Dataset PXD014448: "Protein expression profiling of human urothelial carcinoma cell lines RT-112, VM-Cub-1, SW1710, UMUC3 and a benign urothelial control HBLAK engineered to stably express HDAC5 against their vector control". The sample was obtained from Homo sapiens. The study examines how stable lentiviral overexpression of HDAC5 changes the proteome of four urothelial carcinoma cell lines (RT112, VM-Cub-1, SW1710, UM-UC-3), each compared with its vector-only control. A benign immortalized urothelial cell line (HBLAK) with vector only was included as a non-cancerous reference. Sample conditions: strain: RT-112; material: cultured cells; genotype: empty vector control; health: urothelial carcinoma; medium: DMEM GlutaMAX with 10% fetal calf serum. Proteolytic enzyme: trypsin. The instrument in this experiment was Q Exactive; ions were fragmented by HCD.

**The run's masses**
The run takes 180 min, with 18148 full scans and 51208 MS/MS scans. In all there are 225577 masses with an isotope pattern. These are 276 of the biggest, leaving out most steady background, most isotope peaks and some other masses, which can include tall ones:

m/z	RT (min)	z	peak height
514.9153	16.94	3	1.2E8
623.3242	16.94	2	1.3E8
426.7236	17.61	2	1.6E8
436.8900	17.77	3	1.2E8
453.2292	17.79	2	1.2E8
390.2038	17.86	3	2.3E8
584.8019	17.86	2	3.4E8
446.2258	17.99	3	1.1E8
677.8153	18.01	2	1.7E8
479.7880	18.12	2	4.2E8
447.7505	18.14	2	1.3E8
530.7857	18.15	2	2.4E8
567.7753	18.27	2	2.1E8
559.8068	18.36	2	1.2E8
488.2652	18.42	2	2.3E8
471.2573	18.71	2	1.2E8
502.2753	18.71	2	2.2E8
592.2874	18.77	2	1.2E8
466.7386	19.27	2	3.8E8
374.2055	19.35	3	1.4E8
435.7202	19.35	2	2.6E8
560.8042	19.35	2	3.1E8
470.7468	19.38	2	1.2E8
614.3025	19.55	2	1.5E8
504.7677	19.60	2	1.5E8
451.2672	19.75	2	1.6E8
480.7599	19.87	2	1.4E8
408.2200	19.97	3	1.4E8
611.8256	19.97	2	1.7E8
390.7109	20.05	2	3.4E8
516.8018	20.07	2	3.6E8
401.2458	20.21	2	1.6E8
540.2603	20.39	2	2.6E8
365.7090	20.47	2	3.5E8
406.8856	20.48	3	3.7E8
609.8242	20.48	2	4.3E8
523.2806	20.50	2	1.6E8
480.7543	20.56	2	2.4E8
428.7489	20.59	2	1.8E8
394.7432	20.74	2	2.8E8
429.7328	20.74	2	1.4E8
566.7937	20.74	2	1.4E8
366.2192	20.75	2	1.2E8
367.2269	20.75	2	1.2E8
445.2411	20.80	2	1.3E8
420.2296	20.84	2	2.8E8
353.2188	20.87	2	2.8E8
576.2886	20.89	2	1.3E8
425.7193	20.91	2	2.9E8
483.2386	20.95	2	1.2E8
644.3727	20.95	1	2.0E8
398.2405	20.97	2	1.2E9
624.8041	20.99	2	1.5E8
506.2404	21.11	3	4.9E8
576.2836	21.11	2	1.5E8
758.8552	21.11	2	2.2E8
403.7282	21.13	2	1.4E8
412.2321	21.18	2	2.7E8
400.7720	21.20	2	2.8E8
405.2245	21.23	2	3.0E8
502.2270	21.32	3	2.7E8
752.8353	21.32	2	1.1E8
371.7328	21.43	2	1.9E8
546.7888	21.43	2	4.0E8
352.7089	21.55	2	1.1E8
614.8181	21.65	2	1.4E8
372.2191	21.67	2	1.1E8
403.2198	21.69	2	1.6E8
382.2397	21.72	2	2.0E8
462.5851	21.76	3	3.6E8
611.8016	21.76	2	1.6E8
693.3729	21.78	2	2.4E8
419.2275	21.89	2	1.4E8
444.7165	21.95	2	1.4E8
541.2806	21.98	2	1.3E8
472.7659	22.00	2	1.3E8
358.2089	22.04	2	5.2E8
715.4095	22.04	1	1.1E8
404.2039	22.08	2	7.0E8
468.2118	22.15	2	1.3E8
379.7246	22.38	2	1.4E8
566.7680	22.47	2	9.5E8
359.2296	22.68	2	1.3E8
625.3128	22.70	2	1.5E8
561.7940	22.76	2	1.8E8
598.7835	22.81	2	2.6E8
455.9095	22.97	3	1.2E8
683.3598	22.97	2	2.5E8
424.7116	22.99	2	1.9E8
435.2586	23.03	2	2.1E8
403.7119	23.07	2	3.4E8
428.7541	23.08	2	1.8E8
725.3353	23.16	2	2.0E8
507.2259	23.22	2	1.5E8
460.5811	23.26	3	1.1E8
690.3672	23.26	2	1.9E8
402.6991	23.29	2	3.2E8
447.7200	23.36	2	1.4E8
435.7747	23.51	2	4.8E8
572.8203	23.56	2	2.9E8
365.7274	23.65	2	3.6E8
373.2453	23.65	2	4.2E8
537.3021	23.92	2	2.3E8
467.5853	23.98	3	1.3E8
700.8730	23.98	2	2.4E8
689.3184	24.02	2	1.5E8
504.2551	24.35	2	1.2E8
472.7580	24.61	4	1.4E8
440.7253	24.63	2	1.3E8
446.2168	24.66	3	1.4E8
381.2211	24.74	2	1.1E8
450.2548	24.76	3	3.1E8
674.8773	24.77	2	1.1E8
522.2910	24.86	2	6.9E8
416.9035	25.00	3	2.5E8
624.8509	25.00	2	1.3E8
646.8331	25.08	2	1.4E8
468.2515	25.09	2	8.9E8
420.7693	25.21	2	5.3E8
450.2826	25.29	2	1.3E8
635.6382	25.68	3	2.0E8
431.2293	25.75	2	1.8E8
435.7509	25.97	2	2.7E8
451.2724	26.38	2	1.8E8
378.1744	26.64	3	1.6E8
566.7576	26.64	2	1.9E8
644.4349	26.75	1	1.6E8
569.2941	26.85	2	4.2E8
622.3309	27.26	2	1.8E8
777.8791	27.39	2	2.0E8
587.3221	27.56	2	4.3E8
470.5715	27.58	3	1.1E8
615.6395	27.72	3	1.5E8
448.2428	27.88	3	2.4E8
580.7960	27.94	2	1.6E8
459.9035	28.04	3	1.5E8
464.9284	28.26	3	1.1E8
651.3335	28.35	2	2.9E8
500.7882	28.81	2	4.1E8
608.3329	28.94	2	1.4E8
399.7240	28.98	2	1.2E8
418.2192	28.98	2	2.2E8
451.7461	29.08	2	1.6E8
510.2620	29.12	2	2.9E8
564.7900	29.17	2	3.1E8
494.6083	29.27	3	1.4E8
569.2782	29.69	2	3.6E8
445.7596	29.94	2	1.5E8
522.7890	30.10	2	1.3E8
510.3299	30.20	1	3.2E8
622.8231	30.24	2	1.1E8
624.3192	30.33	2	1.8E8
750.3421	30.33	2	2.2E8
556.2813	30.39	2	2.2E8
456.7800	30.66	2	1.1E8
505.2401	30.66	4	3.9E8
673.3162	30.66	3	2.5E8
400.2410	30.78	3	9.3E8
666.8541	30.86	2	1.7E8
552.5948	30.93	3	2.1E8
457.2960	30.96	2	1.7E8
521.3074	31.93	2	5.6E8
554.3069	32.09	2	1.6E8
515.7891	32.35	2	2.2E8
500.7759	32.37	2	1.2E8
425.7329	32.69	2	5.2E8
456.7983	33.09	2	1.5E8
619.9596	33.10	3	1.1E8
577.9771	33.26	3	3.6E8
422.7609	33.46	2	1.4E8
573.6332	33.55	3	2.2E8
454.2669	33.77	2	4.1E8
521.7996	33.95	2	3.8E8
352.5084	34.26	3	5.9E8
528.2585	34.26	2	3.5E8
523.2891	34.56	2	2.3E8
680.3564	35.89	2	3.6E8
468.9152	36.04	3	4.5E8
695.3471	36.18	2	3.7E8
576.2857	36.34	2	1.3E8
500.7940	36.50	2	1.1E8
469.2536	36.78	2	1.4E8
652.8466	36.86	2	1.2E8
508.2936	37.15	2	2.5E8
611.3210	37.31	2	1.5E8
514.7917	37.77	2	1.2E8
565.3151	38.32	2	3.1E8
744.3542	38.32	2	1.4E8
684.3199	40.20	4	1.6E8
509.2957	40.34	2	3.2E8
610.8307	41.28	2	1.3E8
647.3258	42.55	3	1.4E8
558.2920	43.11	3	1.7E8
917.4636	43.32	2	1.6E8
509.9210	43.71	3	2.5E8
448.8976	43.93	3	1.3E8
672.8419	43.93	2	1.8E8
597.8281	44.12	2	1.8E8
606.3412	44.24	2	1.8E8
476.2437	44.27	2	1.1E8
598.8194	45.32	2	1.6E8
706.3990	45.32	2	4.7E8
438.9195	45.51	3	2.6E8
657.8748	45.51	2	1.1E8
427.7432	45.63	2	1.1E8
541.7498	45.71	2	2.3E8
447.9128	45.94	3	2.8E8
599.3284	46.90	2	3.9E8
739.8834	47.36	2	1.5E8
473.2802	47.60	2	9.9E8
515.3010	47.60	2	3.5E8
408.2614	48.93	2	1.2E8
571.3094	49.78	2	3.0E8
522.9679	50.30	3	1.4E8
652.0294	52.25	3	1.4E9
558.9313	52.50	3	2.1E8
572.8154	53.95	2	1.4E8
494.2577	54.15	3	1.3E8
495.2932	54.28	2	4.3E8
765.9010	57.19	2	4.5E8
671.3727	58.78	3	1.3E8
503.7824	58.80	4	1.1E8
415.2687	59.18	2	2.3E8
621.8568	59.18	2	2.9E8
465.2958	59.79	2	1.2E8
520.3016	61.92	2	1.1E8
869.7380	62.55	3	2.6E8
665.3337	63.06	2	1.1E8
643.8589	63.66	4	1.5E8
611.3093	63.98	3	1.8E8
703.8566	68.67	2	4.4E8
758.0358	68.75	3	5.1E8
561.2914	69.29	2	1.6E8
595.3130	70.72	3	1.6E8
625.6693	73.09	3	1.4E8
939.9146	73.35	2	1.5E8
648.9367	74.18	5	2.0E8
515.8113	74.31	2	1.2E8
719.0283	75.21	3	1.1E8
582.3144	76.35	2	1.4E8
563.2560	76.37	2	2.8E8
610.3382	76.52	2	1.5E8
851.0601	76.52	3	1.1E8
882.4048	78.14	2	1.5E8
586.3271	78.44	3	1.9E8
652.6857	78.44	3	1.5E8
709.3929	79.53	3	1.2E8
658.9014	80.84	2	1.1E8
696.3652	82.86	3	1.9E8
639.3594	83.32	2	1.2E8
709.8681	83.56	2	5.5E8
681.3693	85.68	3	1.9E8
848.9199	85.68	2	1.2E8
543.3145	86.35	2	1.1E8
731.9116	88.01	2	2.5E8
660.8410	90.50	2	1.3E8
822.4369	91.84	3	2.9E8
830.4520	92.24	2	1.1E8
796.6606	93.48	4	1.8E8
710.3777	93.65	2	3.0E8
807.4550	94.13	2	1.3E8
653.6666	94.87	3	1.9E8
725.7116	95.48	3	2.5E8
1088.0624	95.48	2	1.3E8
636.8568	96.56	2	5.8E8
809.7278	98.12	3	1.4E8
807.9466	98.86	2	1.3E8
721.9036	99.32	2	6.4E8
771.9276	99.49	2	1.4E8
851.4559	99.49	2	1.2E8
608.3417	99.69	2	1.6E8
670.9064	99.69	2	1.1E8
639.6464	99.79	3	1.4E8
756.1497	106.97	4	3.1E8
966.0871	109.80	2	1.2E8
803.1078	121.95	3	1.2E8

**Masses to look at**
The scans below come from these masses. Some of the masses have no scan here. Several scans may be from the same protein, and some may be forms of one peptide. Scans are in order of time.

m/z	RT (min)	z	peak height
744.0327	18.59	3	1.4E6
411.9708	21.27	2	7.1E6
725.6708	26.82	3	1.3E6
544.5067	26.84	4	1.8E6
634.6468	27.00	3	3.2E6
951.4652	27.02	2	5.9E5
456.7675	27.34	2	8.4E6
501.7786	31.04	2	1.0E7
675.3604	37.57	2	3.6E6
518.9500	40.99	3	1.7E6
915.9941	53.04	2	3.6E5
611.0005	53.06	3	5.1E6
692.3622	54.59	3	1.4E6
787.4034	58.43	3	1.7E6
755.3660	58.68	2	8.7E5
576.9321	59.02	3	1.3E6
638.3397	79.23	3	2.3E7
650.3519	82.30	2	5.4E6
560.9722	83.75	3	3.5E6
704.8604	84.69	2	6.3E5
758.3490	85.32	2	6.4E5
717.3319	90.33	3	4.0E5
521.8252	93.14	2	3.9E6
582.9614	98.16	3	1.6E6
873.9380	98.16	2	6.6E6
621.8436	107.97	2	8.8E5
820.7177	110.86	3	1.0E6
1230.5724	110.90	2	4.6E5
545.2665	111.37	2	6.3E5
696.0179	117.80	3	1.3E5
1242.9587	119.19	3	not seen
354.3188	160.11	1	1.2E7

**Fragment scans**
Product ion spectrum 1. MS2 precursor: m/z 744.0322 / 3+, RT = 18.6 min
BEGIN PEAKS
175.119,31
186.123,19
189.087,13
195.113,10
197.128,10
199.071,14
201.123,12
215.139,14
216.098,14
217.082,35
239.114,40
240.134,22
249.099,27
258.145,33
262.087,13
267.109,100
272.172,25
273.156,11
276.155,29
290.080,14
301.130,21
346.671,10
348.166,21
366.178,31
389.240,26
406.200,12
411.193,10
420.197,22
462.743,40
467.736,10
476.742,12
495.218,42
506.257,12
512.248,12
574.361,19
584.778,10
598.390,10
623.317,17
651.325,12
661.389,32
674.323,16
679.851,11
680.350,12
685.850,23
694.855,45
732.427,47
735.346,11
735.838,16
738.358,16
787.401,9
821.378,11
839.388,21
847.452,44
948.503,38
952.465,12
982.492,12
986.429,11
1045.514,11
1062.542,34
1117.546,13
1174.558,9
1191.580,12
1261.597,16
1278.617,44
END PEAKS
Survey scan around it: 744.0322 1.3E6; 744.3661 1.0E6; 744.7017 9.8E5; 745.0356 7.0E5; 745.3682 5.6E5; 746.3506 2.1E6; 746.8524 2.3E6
ID: HEVEKSEISENTDASGKIEK
Certainty: 0.99
Protein: LIM domain and actin-binding protein 1 (LIMA1, Q9UHB6)
Assignments: int. GK at 186.123, int. SE-28 at 189.087, int. SE-18 at 199.071, int. IS at 201.123, int. NT at 216.098, int. SE at 217.082, a2 at 239.114, b2-18 at 249.099, y2-18 at 258.145, b2 at 267.109, int. SGK at 273.156, y2 at 276.155, b6-18(2+) at 346.671, b3-18 at 348.166, b3 at 366.178, y3 at 389.240, b7-18(2+) at 411.193, b7(2+) at 420.197, b8-18(2+) at 467.736, b8(2+) at 476.742, b4 at 495.218, y5 at 574.361, b10(2+) at 584.778, b5 at 623.317, y6 at 661.389, y7 at 732.427, prec-17(3+) at 738.358, b7-18 at 821.378, b7 at 839.388, y8 at 847.452, y9 at 948.503, b8 at 952.465, y18(2+) at 982.492, y10-17 at 1045.514, y10 at 1062.542, y11-17 at 1174.558, y11 at 1191.580, y12-17 at 1261.597, y12 at 1278.617

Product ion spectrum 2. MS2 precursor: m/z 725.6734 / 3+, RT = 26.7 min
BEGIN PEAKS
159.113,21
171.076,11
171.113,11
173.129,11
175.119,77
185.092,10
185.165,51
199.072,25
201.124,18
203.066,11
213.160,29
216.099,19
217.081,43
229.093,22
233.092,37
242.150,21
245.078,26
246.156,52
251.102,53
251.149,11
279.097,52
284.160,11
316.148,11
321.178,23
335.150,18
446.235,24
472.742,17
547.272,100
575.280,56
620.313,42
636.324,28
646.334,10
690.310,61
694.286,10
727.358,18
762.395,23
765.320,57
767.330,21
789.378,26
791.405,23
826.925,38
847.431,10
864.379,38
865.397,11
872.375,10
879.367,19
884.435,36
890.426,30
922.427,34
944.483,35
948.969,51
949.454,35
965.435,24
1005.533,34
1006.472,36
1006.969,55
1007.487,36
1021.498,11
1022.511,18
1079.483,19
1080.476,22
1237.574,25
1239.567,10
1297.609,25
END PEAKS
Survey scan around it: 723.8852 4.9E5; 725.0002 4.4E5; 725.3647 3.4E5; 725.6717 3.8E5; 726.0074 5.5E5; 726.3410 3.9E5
ID: YDEDAKRPYFTVDEAEAR
Certainty: 0.99
Protein: Nectin-1 (NECTIN1, Q15223)
Assignments: y1 at 175.119, y2 at 246.156, a2 at 251.102, b2 at 279.097, y4 at 446.235, y5 at 575.280, y6 at 690.310, y12(2+) at 727.358, y7 at 789.378, y13(2+) at 791.405, y14(2+) at 826.925, b14(2+) at 865.397, y15(2+) at 884.435, y8 at 890.426, y16(2+) at 948.969, b16(2+) at 965.435, y17(2+) at 1006.472, y17(2+) 13C at 1006.969, y11 at 1297.609

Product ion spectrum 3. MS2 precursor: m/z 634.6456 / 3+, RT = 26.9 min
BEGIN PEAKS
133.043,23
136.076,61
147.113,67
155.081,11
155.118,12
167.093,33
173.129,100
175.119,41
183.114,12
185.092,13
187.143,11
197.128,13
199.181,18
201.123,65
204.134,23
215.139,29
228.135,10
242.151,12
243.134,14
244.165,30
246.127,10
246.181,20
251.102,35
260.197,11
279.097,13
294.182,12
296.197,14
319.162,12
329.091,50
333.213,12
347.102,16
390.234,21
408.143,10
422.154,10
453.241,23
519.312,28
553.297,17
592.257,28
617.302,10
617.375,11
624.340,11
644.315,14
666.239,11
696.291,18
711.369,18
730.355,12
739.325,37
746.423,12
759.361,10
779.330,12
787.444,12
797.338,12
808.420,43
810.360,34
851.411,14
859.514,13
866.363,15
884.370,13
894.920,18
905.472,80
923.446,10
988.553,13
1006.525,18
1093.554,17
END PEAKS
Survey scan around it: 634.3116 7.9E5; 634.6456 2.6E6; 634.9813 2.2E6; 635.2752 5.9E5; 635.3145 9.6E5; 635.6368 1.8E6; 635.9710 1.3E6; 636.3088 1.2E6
ID: LSLEGDH[+57.0215]STPPSAYGSVK
Certainty: 0.90
Protein: Annexin A2 (ANXA2, P07355) (or a close relative)
Assignments: immonium Y at 136.076, y1 at 147.113, a2 at 173.129, b2-18 at 183.114, int. PS at 185.092, b2 at 201.123, int. LE-28 at 215.139, int. LE at 243.134, y2 at 246.181, b3-18 at 296.197, y3 at 333.213, y4 at 390.234, y9(2+) at 453.241, y5 at 553.297, y6 at 624.340, y12(2+) at 644.315, y7 at 711.369, y8 at 808.420, y16(2+) at 851.411, y17(2+) at 894.920, y9 at 905.472, y10 at 1006.525, y11 at 1093.554

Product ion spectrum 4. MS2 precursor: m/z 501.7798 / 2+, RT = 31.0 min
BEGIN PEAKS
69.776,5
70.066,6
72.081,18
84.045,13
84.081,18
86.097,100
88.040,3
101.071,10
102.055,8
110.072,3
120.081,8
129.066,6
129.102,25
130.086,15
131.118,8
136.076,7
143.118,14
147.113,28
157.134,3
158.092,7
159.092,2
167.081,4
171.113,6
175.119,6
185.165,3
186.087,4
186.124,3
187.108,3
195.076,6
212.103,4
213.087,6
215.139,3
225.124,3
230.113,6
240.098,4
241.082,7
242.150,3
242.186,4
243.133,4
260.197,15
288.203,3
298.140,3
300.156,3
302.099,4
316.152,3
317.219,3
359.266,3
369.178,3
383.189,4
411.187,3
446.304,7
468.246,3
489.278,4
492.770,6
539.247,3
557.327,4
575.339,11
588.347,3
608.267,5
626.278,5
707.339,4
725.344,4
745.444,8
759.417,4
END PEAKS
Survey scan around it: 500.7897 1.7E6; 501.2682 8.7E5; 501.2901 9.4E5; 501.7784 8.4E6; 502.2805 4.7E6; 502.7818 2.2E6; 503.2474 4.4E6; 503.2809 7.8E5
ID: QEGLESVLK
Certainty: 0.99
Protein: Junction plakoglobin (JUP, P14923)
Assignments: immonium V at 72.081, immonium E-18 at 84.045, immonium K-17 at 84.081, immonium L/I at 86.097, a1 at 101.071, immonium E at 102.055, y1-18 at 129.102, y1-17 at 130.086, int. GL-28 at 143.118, y1 at 147.113, int. GL at 171.113, int. SV at 187.108, y4-17(2+) at 215.139, int. LE-18 at 225.124, a2 at 230.113, b2-18 at 240.098, b2-17 at 241.082, y2-18 at 242.186, int. LE at 243.133, y2 at 260.197, int. ESV-18 at 298.140, int. EGL at 300.156, int. ESV at 316.152, y3 at 359.266, b4-17 at 411.187, prec-18(2+) at 492.770, b5-18 at 539.247, y5-18 at 557.327, y5 at 575.339, b6-18 at 626.278, b7-18 at 725.344, y7 at 745.444

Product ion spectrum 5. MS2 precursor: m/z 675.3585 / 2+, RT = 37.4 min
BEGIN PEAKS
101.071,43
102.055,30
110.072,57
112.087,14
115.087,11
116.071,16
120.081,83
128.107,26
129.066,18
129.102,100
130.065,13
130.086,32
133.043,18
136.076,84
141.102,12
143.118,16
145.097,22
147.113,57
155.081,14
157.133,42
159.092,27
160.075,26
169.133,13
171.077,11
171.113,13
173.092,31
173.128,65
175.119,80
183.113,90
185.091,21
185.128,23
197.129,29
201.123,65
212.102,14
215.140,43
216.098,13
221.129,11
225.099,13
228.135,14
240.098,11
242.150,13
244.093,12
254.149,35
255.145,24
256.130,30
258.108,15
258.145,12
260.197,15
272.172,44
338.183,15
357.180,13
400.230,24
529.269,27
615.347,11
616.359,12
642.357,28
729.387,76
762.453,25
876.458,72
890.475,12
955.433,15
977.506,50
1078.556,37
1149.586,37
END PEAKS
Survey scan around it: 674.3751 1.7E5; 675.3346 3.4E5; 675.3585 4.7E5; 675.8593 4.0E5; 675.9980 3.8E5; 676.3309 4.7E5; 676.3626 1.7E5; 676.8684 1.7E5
ID: VTATTFSLEQPR
Certainty: 0.99
Protein: Uroplakin-3b (UPK3B, Q9BT76)
Assignments: immonium Q at 101.071, immonium E at 102.055, immonium R-17 at 112.087, immonium F at 120.081, int. TA-28 at 145.097, int. TA-18 at 155.081, int. TA at 173.092, a2 at 173.128, y1 at 175.119, b2-18 at 183.113, b2 at 201.123, int. EQ-18 at 240.098, b3-18 at 254.149, y2-17 at 255.145, int. EQ at 258.108, y2 at 272.172, y3 at 400.230, y4 at 529.269, y5 at 642.357, y6 at 729.387, y7 at 876.458, y8 at 977.506, y10 at 1149.586

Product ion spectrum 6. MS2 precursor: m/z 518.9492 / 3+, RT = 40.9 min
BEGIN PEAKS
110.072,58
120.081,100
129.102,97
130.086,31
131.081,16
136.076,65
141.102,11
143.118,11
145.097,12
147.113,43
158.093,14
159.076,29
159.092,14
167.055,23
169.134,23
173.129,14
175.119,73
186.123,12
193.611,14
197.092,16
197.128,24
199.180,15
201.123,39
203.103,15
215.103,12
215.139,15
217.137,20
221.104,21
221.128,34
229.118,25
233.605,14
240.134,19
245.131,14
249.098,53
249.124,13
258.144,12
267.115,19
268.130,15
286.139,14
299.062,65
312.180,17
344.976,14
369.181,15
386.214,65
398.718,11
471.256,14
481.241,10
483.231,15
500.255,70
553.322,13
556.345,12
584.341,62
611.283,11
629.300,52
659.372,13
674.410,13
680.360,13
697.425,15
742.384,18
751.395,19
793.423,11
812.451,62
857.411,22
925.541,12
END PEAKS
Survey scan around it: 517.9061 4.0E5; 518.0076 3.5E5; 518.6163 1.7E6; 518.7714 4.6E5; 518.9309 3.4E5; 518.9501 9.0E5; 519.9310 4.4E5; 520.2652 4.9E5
ID: KGVEGLIDIENPNR selected as M+1
Certainty: 0.90
Protein: 28 kDa heat- and acid-stable phosphoprotein (PDAP1, Q13442)
Assignments: y1-17 at 158.093, y1 at 175.119, b2 at 186.123, y3(2+) at 193.611, int. GVE-18 at 268.130, int. GVE at 286.139, y3 at 386.214, b5 at 471.256, y4-17 at 483.231, y4 at 500.255, a6 at 556.345, b6 at 584.341, y5-18 at 611.283, y5 at 629.300, b7 at 697.425, y6 at 742.384, b8 at 812.451, y7 at 857.411, b9 at 925.541

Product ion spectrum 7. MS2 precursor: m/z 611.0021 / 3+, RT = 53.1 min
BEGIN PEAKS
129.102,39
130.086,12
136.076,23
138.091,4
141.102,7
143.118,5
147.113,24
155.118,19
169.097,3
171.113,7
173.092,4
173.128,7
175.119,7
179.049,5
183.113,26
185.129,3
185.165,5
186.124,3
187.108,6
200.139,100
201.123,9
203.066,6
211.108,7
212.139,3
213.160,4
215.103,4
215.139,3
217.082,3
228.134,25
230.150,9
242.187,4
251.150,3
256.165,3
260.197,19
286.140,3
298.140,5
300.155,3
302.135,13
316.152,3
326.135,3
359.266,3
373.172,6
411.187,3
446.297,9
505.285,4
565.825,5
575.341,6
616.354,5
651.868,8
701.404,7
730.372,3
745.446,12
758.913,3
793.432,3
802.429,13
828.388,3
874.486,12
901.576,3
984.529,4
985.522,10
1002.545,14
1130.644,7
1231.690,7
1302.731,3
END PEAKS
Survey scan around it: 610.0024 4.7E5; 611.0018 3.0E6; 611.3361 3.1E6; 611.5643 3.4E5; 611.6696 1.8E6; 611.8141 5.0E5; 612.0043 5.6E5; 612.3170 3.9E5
Relative to scan 4, the neutral mass is about 828.44 Da heavier. Shared peaks include that scan's y1, y2, y3, y5 and y7.
ID: NLSDVATKQEGLESVLK
Certainty: 0.99
Protein: Junction plakoglobin (JUP, P14923)
Assignments: y1-18 at 129.102, y1-17 at 130.086, int. VA-28 at 143.118, y1 at 147.113, int. SV-18 at 169.097, int. VA at 171.113, int. AT at 173.092, int. LS-28 at 173.128, int. LS-18 at 183.113, int. VL-28 at 185.165, int. SV at 187.108, a2 at 200.139, int. LS at 201.123, int. SD at 203.066, b2-17 at 211.108, int. TK-18 at 212.139, int. VL at 213.160, int. DV at 215.103, y4-17(2+) at 215.139, int. ES at 217.082, b2 at 228.134, int. TK at 230.150, y2-18 at 242.187, y2 at 260.197, int. DVA at 286.140, b3-17 at 298.140, int. EGL at 300.155, int. SDV at 302.135, int. LSD at 316.152, y3 at 359.266, int. SDVA at 373.172, y4 at 446.297, y10(2+) at 565.825, y5 at 575.341, y11(2+) at 616.354, y12(2+) at 651.868, y13(2+) at 701.404, y7 at 745.446, y14(2+) at 758.913, y15-18(2+) at 793.432, y15(2+) at 802.429, y8 at 874.486, y9-18 at 984.529, y9-17 at 985.522, y9 at 1002.545, y10 at 1130.644, y11 at 1231.690, y12 at 1302.731

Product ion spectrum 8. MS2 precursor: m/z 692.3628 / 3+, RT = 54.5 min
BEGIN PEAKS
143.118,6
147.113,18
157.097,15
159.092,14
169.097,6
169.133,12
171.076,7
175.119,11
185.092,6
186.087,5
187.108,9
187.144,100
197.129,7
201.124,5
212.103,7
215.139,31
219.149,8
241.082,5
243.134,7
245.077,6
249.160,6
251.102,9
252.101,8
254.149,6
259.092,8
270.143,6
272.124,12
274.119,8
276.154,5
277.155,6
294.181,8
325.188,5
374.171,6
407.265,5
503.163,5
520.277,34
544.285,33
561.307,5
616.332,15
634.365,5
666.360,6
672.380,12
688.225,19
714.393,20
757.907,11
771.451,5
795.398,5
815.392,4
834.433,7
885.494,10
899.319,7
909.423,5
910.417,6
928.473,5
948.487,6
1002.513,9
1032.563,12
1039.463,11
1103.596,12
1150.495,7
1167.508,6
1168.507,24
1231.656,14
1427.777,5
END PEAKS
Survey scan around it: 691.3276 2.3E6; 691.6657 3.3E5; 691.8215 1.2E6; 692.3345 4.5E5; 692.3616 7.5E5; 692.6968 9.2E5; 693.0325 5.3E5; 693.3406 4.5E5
ID: VSTSWSPVGAAFNVKPQGSR
Certainty: 0.99
Protein: Mitochondrial intermediate peptidase (MIPEP, Q99797)
Assignments: immonium W at 159.092, b2-18 at 169.097, y1 at 175.119, b2 at 187.108, int. PVG at 254.149, b3-18 at 270.143, int. PVGA at 325.188, y5 at 544.285, y12(2+) at 616.332, y6 at 672.380, y14(2+) at 714.393, y15(2+) at 757.907, y7 at 771.451, y8 at 885.494, y9 at 1032.563, y10 at 1103.596, y12 at 1231.656, y14 at 1427.777

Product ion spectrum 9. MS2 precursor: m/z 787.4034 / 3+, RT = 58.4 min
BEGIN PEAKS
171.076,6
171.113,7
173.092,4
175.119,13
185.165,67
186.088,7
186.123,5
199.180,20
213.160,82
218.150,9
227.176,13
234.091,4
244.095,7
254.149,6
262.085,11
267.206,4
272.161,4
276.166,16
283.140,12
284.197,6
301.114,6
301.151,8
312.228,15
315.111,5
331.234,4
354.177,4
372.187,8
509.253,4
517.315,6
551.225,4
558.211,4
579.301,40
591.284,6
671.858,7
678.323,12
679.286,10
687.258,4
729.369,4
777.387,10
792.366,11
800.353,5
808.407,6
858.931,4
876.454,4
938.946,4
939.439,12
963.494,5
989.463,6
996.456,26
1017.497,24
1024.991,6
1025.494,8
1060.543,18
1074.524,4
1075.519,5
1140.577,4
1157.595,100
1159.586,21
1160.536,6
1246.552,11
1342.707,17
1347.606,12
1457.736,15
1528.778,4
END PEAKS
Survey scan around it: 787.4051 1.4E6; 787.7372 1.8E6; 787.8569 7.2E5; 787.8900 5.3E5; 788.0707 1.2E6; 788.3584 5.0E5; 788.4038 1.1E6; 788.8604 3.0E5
ID: VLVATC[+57.0215]TSAN[+0.9840]GKPPSVVSWETR
Certainty: 0.99
Protein: Nectin-1 (NECTIN1, Q15223)
Assignments: int. VA at 171.113, int. AT at 173.092, y1 at 175.119, a2 at 185.165, int. GK at 186.123, b2 at 213.160, int. TC[+57.0215]-28 at 234.091, int. AN[+0.9840]G at 244.095, int. VAT-18 at 254.149, int. TC[+57.0215] at 262.085, int. VAT at 272.161, y2 at 276.166, int. LVA at 284.197, int. N[+0.9840]GK at 301.151, b3 at 312.228, int. AN[+0.9840]GK at 372.187, y10(2+) at 579.301, y4 at 591.284, y12(2+) at 671.858, y5 at 678.323, y13(2+) at 729.369, y6 at 777.387, y15(2+) at 808.407, y16(2+) at 858.931, y7 at 876.454, y17(2+) at 938.946, y8 at 963.494, y18(2+) at 989.463, y19(2+) at 1024.991, y19(2+) 13C at 1025.494, y9 at 1060.543, y20(2+) at 1074.524, b11 at 1075.519, y10-17 at 1140.577, y10 at 1157.595, y12 at 1342.707, y13 at 1457.736, y14 at 1528.778

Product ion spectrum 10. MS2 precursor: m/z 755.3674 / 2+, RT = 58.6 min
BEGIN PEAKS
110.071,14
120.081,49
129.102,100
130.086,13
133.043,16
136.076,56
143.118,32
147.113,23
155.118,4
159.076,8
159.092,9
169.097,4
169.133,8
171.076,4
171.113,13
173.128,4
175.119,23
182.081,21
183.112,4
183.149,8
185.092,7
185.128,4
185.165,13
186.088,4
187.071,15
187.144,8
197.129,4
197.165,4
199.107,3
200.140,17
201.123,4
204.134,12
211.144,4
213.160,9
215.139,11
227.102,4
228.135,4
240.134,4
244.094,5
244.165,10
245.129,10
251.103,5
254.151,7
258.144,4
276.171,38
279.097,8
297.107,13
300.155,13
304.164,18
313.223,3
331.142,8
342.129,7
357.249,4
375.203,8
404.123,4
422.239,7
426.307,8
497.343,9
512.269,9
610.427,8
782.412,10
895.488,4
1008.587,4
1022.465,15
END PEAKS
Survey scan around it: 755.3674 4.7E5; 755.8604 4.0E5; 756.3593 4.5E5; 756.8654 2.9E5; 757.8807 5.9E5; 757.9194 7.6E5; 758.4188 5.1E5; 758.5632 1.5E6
ID: KALLAIC[+57.0215]AGDAEDY
Certainty: 0.99
Protein: Annexin A10 (ANXA10, Q9UJ72)
Assignments: immonium C(cam) at 133.043, immonium Y at 136.076, y1 at 182.081, b2-17 at 183.112, b2 at 200.140, y2-18 at 279.097, y2 at 297.107, b3 at 313.223, b4 at 426.307, b5 at 497.343, b6 at 610.427

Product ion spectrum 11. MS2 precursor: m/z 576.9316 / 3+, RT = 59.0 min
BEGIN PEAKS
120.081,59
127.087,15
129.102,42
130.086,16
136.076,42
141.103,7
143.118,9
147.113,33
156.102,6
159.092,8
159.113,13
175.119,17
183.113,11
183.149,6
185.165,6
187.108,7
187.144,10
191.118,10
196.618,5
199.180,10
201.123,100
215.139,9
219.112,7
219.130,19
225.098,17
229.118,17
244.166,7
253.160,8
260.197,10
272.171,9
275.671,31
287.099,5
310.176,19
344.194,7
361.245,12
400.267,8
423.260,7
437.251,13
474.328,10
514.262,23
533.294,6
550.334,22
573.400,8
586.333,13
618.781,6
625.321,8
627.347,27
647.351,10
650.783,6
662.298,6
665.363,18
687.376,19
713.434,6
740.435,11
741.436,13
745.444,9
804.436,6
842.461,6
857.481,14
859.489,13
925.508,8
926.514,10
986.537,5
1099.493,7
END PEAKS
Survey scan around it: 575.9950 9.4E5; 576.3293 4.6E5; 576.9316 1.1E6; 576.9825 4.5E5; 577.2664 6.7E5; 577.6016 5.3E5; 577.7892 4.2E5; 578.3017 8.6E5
ID: DLISHDEM[+15.9949]FSDIYK
Certainty: 0.90
Protein: Translationally-controlled tumor protein (TPT1, P13693)
Assignments: immonium F at 120.081, y1-18 at 129.102, y1-17 at 130.086, immonium Y at 136.076, y1 at 147.113, a2 at 201.123, b2 at 229.118, y2 at 310.176, y3 at 423.260, y10-64(2+) at 618.781, y5 at 625.321, y10(2+) at 650.783, y9-64 at 1099.493

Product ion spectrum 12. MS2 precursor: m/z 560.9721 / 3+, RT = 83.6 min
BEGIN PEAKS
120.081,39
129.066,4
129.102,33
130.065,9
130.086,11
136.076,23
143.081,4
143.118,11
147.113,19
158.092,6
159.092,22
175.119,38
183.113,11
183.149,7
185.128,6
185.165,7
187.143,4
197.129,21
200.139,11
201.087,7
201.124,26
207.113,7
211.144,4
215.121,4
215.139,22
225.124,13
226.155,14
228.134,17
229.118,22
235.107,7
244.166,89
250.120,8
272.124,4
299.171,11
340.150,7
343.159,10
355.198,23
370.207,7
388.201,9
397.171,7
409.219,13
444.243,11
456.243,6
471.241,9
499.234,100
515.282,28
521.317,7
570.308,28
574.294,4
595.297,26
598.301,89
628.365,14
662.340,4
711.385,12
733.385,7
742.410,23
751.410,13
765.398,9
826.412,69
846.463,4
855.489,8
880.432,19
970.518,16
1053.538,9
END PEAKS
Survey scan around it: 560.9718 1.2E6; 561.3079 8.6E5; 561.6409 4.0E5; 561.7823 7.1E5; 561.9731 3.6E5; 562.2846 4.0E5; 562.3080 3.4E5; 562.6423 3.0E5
ID: [-17.0265]-QLQELRRLEEEVR
Certainty: 0.60
Protein: Coiled-coil alpha-helical rod protein 1 (CCHCR1, Q8TD31), if the peptide is right
Assignments: y1-17 at 158.092, y1 at 175.119, a2 at 197.129, b2-18 at 207.113, b2 at 225.124, b5 at 595.297, b6-18 at 733.385, b6 at 751.410

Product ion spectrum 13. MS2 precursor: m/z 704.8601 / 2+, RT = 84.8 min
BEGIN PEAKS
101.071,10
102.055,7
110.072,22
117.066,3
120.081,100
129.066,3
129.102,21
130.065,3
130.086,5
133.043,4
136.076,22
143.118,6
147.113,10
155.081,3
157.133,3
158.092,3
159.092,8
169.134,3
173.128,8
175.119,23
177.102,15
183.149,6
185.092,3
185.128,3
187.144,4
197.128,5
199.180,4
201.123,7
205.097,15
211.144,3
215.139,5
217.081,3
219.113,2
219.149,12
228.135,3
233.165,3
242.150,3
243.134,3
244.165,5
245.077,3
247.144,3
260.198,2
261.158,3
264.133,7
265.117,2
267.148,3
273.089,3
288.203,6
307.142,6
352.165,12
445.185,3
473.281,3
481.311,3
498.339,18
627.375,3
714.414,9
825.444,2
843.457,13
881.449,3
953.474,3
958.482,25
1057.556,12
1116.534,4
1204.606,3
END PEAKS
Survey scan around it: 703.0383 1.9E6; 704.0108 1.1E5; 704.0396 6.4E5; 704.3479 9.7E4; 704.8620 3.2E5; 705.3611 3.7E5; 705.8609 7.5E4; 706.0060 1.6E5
ID: GFFVDESEPLLR
Certainty: 0.99
Protein: Tumor necrosis factor receptor superfamily member 21 (TNFRSF21, O75509)
Assignments: immonium E at 102.055, immonium F at 120.081, y1-17 at 158.092, y1 at 175.119, a2 at 177.102, int. PL-28 at 183.149, b2 at 205.097, int. PL at 211.144, int. ES at 217.081, int. FV-28 at 219.149, int. DE at 245.077, int. FV at 247.144, y2 at 288.203, b3 at 352.165, y4-17 at 481.311, y4 at 498.339, y5 at 627.375, y6 at 714.414, y7-18 at 825.444, y7 at 843.457, y8 at 958.482, y9 at 1057.556

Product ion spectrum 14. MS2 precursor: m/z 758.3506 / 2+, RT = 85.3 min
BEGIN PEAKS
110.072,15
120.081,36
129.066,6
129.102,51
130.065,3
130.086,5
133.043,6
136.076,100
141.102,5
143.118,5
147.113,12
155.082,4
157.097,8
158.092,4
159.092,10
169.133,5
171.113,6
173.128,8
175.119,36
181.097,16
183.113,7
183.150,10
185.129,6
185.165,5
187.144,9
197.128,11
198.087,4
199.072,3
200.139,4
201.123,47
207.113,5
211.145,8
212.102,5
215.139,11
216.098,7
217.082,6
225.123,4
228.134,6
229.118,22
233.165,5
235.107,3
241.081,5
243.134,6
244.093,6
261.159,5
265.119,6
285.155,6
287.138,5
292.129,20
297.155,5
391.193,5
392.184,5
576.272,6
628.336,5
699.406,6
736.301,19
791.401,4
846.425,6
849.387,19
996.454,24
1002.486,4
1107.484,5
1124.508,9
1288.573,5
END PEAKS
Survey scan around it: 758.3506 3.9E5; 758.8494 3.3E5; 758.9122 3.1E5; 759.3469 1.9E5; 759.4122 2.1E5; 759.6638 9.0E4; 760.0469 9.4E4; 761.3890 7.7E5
ID: DIYQFLC[+57.0215]NASER
Certainty: 0.99
Protein: Tumor necrosis factor receptor superfamily member 21 (TNFRSF21, O75509)
Assignments: immonium F at 120.081, immonium C(cam) at 133.043, immonium Y at 136.076, y1-17 at 158.092, y1 at 175.119, int. SE-18 at 199.072, a2 at 201.123, int. SE at 217.082, b2 at 229.118, int. FL-28 at 233.165, int. FL at 261.159, y2-17 at 287.138, int. YQ at 292.129, y3 at 391.193, b3 at 392.184, y5 at 576.272, y6 at 736.301, y7 at 849.387, y8 at 996.454, b9-18 at 1107.484, y9 at 1124.508

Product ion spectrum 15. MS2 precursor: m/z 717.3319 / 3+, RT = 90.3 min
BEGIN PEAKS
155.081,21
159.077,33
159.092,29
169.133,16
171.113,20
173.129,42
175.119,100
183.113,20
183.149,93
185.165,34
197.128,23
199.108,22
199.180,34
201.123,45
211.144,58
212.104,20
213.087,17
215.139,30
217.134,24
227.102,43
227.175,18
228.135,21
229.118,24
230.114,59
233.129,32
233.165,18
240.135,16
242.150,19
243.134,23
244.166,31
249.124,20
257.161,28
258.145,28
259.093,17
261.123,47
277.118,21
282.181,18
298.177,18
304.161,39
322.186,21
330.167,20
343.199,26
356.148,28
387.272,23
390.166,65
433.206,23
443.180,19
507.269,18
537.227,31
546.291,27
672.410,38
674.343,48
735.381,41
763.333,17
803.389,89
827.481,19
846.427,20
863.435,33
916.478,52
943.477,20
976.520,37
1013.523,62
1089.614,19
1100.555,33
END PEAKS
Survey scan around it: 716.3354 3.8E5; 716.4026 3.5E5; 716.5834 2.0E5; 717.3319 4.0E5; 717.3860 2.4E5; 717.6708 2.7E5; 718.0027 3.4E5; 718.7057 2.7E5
ID: SAPYEFPEESPIEQLEER
Certainty: 0.90
Protein: AMP deaminase 2 (AMPD2, Q01433)
Assignments: b2 at 159.077, y1 at 175.119, a3 at 228.135, int. SPI at 298.177, y2 at 304.161, int. PEE at 356.148, int. PYE at 390.166, y3 at 433.206, int. PEES at 443.180, y8(2+) at 507.269, y4 at 546.291, y5 at 674.343, int. PYEFPE at 763.333, y6 at 803.389, y7 at 916.478, y8 at 1013.523, y9 at 1100.555

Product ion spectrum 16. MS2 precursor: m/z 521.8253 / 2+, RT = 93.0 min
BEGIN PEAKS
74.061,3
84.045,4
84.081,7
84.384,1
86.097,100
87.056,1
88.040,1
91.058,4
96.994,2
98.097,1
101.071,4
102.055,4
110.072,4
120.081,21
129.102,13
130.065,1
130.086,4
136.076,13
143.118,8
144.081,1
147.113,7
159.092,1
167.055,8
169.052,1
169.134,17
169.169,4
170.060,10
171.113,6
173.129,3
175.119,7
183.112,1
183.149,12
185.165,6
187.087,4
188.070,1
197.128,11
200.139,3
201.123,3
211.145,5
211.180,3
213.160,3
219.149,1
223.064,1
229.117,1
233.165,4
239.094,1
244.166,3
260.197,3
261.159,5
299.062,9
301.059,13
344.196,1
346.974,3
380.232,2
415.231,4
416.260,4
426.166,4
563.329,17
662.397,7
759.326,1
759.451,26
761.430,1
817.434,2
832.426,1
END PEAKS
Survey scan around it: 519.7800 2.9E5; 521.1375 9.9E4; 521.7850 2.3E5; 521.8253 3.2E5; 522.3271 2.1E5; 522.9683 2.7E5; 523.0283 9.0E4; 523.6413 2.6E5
ID: GLIPVFALGR
Certainty: 0.99
Protein: Cleavage and polyadenylation specificity factor subunit 3 (CPSF3, Q9UKF6)
Assignments: immonium L/I at 86.097, immonium F at 120.081, a2 at 143.118, int. PV-28 at 169.134, b2 at 171.113, y1 at 175.119, int. IP-28 at 183.149, int. PV at 197.128, int. IP at 211.145, int. PVF at 344.196, y7(2+) at 380.232, int. PVFA at 415.231, y4 at 416.260, y5 at 563.329, y6 at 662.397, y7 at 759.451

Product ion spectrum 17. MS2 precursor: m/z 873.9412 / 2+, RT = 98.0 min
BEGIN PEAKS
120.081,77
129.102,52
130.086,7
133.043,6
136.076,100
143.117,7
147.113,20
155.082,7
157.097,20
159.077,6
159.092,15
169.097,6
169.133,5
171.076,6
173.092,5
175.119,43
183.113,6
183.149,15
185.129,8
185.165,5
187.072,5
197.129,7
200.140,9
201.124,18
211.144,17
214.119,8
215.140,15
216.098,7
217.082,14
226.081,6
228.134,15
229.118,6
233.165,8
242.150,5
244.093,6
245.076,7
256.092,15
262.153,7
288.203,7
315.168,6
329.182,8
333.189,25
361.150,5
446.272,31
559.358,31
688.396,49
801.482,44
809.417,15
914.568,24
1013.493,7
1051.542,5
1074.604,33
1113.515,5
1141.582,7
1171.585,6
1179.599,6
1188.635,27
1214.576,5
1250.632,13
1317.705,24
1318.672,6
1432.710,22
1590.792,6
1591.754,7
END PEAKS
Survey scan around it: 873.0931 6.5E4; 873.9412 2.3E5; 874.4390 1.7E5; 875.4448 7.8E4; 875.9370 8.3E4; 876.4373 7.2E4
ID: GVGTDENC[+57.0215]LIEILASR
Certainty: 0.99
Protein: Annexin A10 (ANXA10, Q9UJ72)
Assignments: a2 at 129.102, immonium C(cam) at 133.043, b2 at 157.097, int. GT at 159.077, y1 at 175.119, int. LA at 185.129, b3 at 214.119, int. EN-28 at 216.098, int. TD at 217.082, int. EN-18 at 226.081, int. EN at 244.093, int. DE at 245.076, y2 at 262.153, b4 at 315.168, y3 at 333.189, y4 at 446.272, y5 at 559.358, y6 at 688.396, y7 at 801.482, y8 at 914.568, y9 at 1074.604, y10 at 1188.635, y11 at 1317.705, y12 at 1432.710, y14 at 1590.792

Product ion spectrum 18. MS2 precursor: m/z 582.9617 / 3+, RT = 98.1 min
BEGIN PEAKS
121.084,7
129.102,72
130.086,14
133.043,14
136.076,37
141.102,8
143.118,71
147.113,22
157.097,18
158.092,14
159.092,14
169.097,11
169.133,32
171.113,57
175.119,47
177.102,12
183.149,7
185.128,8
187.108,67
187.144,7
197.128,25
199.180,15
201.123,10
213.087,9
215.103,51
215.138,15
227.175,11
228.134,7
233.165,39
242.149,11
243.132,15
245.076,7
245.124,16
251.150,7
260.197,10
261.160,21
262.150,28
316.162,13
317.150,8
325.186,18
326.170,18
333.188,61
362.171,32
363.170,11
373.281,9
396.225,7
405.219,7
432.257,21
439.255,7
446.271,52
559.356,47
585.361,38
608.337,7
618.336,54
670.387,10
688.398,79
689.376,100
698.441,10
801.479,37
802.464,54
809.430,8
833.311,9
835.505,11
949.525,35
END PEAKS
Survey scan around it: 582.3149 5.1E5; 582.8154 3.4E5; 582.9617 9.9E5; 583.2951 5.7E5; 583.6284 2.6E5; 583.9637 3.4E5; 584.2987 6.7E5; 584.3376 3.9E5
Same neutral mass as scan 17, in a different charge state and at about the same time. Recurring here: that scan's b2, y1, y2, y3, y4, y5, y6 and y7.
ID: GVGTDENC[+57.0215]LIEILASR
Certainty: 0.99
Protein: Annexin A10 (ANXA10, Q9UJ72)
Assignments: a2 at 129.102, immonium C(cam) at 133.043, b2 at 157.097, y1-17 at 158.092, y1 at 175.119, y2-17 at 245.124, y2 at 262.150, y3-17 at 316.162, y3 at 333.188, y4 at 446.271, y5 at 559.356, y6-18 at 670.387, y6 at 688.398, y7 at 801.479, b8 at 833.311
Further peaks fit a co-eluting peptide: GLAPVQAYLHIPDIIK, 3+, precursor 583.34. Ions: y1 at 147.113, b2 at 171.113, b3 at 242.149, y2 at 260.197, y3 at 373.281, y5 at 585.361, y6 at 698.441, y7 at 835.505

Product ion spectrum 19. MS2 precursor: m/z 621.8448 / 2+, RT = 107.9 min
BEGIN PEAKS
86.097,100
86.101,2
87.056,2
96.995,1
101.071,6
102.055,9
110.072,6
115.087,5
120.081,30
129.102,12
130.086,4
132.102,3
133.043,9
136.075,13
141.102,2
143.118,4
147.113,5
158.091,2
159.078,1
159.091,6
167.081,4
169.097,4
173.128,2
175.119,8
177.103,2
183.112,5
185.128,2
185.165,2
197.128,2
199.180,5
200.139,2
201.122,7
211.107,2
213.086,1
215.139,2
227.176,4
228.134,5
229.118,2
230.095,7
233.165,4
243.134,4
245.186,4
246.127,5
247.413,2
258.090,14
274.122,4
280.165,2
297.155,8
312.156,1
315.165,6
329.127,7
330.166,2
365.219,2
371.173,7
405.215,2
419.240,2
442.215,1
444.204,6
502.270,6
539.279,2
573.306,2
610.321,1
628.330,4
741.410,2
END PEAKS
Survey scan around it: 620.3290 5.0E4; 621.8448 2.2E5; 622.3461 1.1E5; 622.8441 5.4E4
ID: INSIEIAPC[+57.0215]LL
Certainty: 0.99
Protein: Large ribosomal subunit protein bL21m (MRPL21, Q7Z2W9)
Assignments: immonium L/I at 86.097, immonium N at 87.056, immonium E at 102.055, y1 at 132.102, immonium C(cam) at 133.043, a2 at 200.139, b2-17 at 211.107, y2-18 at 227.176, b2 at 228.134, y2 at 245.186, b3-18 at 297.155, int. SIE-18 at 312.156, b3 at 315.165, int. APC[+57.0215] at 329.127, int. SIE at 330.166, int. PC[+57.0215]L at 371.173, y3 at 405.215, int. IAPC[+57.0215] at 442.215, y4 at 502.270, b5-18 at 539.279, y5 at 573.306, b7 at 741.410

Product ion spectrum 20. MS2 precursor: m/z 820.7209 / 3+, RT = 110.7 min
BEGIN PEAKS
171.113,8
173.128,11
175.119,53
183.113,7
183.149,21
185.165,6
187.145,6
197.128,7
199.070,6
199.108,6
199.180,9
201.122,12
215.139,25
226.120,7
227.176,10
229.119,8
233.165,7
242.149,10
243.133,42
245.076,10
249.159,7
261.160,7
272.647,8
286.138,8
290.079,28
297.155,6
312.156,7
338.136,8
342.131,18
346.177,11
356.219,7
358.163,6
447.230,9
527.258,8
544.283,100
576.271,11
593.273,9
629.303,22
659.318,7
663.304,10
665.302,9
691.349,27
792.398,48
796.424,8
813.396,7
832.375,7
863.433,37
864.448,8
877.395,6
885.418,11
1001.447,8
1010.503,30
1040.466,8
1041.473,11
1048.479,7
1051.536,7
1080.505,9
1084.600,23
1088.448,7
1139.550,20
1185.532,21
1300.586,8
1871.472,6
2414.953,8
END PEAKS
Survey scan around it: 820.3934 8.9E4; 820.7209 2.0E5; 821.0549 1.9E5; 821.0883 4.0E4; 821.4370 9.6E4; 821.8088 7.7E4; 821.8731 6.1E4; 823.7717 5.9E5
ID: LELEDEGVYIC[+57.0215]EFATFPTGNR
Certainty: 0.99
Protein: Nectin-1 (NECTIN1, Q15223)
Assignments: int. PT-28 at 171.113, y1 at 175.119, int. PT at 199.108, a2 at 215.139, b2 at 243.133, int. ED at 245.076, y5(2+) at 272.647, int. EGV at 286.138, int. C[+57.0215]E at 290.079, int. TFP at 346.177, b3 at 356.219, y4 at 447.230, y5-17 at 527.258, y5 at 544.283, y6 at 691.349, y7 at 792.398, y8 at 863.433, b8 at 885.418, y9 at 1010.503, b9 at 1048.479, y10 at 1139.550

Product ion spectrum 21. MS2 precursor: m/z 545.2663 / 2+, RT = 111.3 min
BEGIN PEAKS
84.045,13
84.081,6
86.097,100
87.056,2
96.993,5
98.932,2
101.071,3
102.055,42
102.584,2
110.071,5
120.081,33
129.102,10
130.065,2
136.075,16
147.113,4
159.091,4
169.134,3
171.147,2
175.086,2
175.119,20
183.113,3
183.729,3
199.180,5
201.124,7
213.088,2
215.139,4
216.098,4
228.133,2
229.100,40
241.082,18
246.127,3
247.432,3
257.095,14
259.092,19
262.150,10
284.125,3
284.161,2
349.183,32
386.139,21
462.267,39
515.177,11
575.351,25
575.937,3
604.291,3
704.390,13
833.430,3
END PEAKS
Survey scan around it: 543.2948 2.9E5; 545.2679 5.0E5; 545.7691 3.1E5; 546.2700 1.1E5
ID: C[+39.9949]LEELLSSR
Certainty: 0.75
Protein: Mitochondrial intermediate peptidase (MIPEP, Q99797), if the peptide is right
Assignments: immonium E-18 at 84.045, immonium L/I at 86.097, immonium E at 102.055, y1 at 175.119, int. LS-18 at 183.113, int. LS at 201.124, a2 at 229.100, int. EE-18 at 241.082, b2 at 257.095, int. EE at 259.092, y2 at 262.150, y3 at 349.183, b3 at 386.139, y4 at 462.267, b4 at 515.177, y5 at 575.351, y6 at 704.390, y7 at 833.430

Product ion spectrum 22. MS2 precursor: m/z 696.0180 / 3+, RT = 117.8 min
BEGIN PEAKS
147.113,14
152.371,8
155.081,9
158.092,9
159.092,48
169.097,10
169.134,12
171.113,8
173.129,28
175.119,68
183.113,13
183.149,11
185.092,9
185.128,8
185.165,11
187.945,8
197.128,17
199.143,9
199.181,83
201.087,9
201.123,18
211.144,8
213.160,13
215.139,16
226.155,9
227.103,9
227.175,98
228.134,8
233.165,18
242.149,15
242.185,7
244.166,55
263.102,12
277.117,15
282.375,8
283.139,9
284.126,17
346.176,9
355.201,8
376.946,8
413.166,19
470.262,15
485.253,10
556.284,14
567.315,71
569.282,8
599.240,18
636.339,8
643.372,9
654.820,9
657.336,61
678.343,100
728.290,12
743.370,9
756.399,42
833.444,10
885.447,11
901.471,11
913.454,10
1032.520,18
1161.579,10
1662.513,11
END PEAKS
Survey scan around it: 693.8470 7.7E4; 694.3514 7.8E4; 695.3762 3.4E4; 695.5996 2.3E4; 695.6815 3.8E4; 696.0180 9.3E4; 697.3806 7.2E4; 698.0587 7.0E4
ID: LLVPGEEWEFEVTAFYR selected as M+1
Certainty: 0.99
Protein: Interferon regulatory factor 3 (IRF3, Q14653)
Assignments: y1-17 at 158.092, immonium W at 159.092, y1 at 175.119, a2 at 199.181, b2 at 227.175, int. PGE at 284.126, int. PGEE at 413.166, y3 at 485.253, y4 at 556.284, y5 at 657.336, int. PGEEWE at 728.290, y6 at 756.399, y7 at 885.447, y8 at 1032.520, y9 at 1161.579

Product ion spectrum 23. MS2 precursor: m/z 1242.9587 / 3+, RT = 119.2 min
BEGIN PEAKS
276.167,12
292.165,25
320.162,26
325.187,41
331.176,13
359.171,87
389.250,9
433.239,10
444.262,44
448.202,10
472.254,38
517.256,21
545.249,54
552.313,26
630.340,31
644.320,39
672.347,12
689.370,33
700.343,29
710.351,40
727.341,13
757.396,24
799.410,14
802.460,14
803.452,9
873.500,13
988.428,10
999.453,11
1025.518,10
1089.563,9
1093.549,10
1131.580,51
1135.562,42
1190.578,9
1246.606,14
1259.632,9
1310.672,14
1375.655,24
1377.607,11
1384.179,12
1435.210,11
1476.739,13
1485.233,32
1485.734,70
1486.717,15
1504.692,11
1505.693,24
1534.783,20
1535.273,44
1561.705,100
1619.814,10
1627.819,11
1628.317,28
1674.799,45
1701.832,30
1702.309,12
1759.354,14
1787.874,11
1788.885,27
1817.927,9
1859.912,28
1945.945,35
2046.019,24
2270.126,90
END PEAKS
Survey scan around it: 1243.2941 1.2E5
ID: IPNFWVTTFVNHPQVSALLGEEDEEALHYLTR selected as M+1
Certainty: 0.50
Close rivals: IPNFWVTTFVN[+0.9840]HPQVSALLGEEDEEALHYLTR, 0.15
The extra dalton could be deamidation or an isotope peak.
Protein: Protein SET (SET, Q01105), if the peptide is right
Assignments, taking the likeliest candidate: y2 at 276.167, b3 at 325.187, int. PNF at 359.171, y3 at 389.250, a4 at 444.262, b4 at 472.254, int. PNFW at 545.249, y4 at 552.313, int. PNFWV at 644.320, y5-17 at 672.347, y5 at 689.370, b6 at 757.396, y6 at 802.460, y7 at 873.500, y9 at 1131.580, y20(2+) at 1135.562, y10 at 1246.606, y23(2+) at 1310.672, y11 at 1375.655, y24(2+) at 1384.179, y26-17(2+) at 1476.739, y26(2+) at 1485.233, y26(2+) 13C at 1485.734, y12 at 1504.692, y12 13C at 1505.693, y27(2+) at 1534.783, y27(2+) 13C at 1535.273, y13 at 1561.705, y28(2+) at 1627.819, y28(2+) 13C at 1628.317, y14 at 1674.799, y15 at 1787.874, y15 13C at 1788.885, y17 at 1945.945, y20 at 2270.126

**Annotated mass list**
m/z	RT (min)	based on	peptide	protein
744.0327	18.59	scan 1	HEVEKSEISENTDASGKIEK	LIMA1
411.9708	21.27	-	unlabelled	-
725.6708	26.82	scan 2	YDEDAKRPYFTVDEAEAR	NECTIN1
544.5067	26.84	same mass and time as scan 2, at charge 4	YDEDAKRPYFTVDEAEAR	NECTIN1
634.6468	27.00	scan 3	LSLEGDH[+57.0215]STPPSAYGSVK	ANXA2 (or a close relative)
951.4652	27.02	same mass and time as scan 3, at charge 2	LSLEGDH[+57.0215]STPPSAYGSVK	ANXA2 (or a close relative)
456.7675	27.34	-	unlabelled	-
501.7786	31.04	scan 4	QEGLESVLK	JUP
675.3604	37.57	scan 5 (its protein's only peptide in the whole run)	VTATTFSLEQPR	UPK3B (rests on one peptide)
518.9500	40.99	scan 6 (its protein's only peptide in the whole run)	KGVEGLIDIENPNR selected as M+1	PDAP1 (rests on one peptide)
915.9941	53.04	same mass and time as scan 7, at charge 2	NLSDVATKQEGLESVLK	JUP
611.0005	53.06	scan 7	NLSDVATKQEGLESVLK	JUP
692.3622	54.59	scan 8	VSTSWSPVGAAFNVKPQGSR	MIPEP
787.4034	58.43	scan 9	VLVATC[+57.0215]TSAN[+0.9840]GKPPSVVSWETR	NECTIN1
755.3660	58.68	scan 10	KALLAIC[+57.0215]AGDAEDY	ANXA10
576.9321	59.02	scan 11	DLISHDEM[+15.9949]FSDIYK	TPT1
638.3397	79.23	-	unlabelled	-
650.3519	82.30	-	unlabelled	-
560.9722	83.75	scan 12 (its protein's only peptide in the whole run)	[-17.0265]-QLQELRRLEEEVR (uncertain)	CCHCR1, if the peptide is right (rests on one peptide)
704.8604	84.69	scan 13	GFFVDESEPLLR	TNFRSF21
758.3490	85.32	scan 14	DIYQFLC[+57.0215]NASER	TNFRSF21
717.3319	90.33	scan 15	SAPYEFPEESPIEQLEER	AMPD2
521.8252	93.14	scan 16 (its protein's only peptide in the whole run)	GLIPVFALGR	CPSF3 (rests on one peptide)
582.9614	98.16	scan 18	GVGTDENC[+57.0215]LIEILASR	ANXA10
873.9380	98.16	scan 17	GVGTDENC[+57.0215]LIEILASR	ANXA10
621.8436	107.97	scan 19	INSIEIAPC[+57.0215]LL	MRPL21
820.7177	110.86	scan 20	LELEDEGVYIC[+57.0215]EFATFPTGNR	NECTIN1
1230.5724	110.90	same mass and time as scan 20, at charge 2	LELEDEGVYIC[+57.0215]EFATFPTGNR	NECTIN1
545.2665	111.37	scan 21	C[+39.9949]LEELLSSR (uncertain)	MIPEP, if the peptide is right
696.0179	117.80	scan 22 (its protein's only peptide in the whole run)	LLVPGEEWEFEVTAFYR selected as M+1	IRF3 (rests on one peptide)
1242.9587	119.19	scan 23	IPNFWVTTFVNHPQVSALLGEEDEEALHYLTR selected as M+1 (uncertain)	SET, if the peptide is right
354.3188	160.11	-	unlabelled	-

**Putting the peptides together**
- Scans 2, 9 and 20: 3 peptides of Nectin-1 (NECTIN1, Q15223). These scans cover residues 114-134, 167-188 and 460-477 of its 517 residues.
- Scans 4 and 7: 2 peptides of Junction plakoglobin (JUP, P14923). These scans cover residues 378-394 of its 745 residues.
- Scans 10, 17 and 18: 2 peptides of Annexin A10 (ANXA10, Q9UJ72). These scans cover residues 104-119 and 311-324 of its 324 residues.
- Scans 13 and 14: 2 peptides of Tumor necrosis factor receptor superfamily member 21 (TNFRSF21, O75509). These scans cover residues 432-443 and 548-559 of its 655 residues.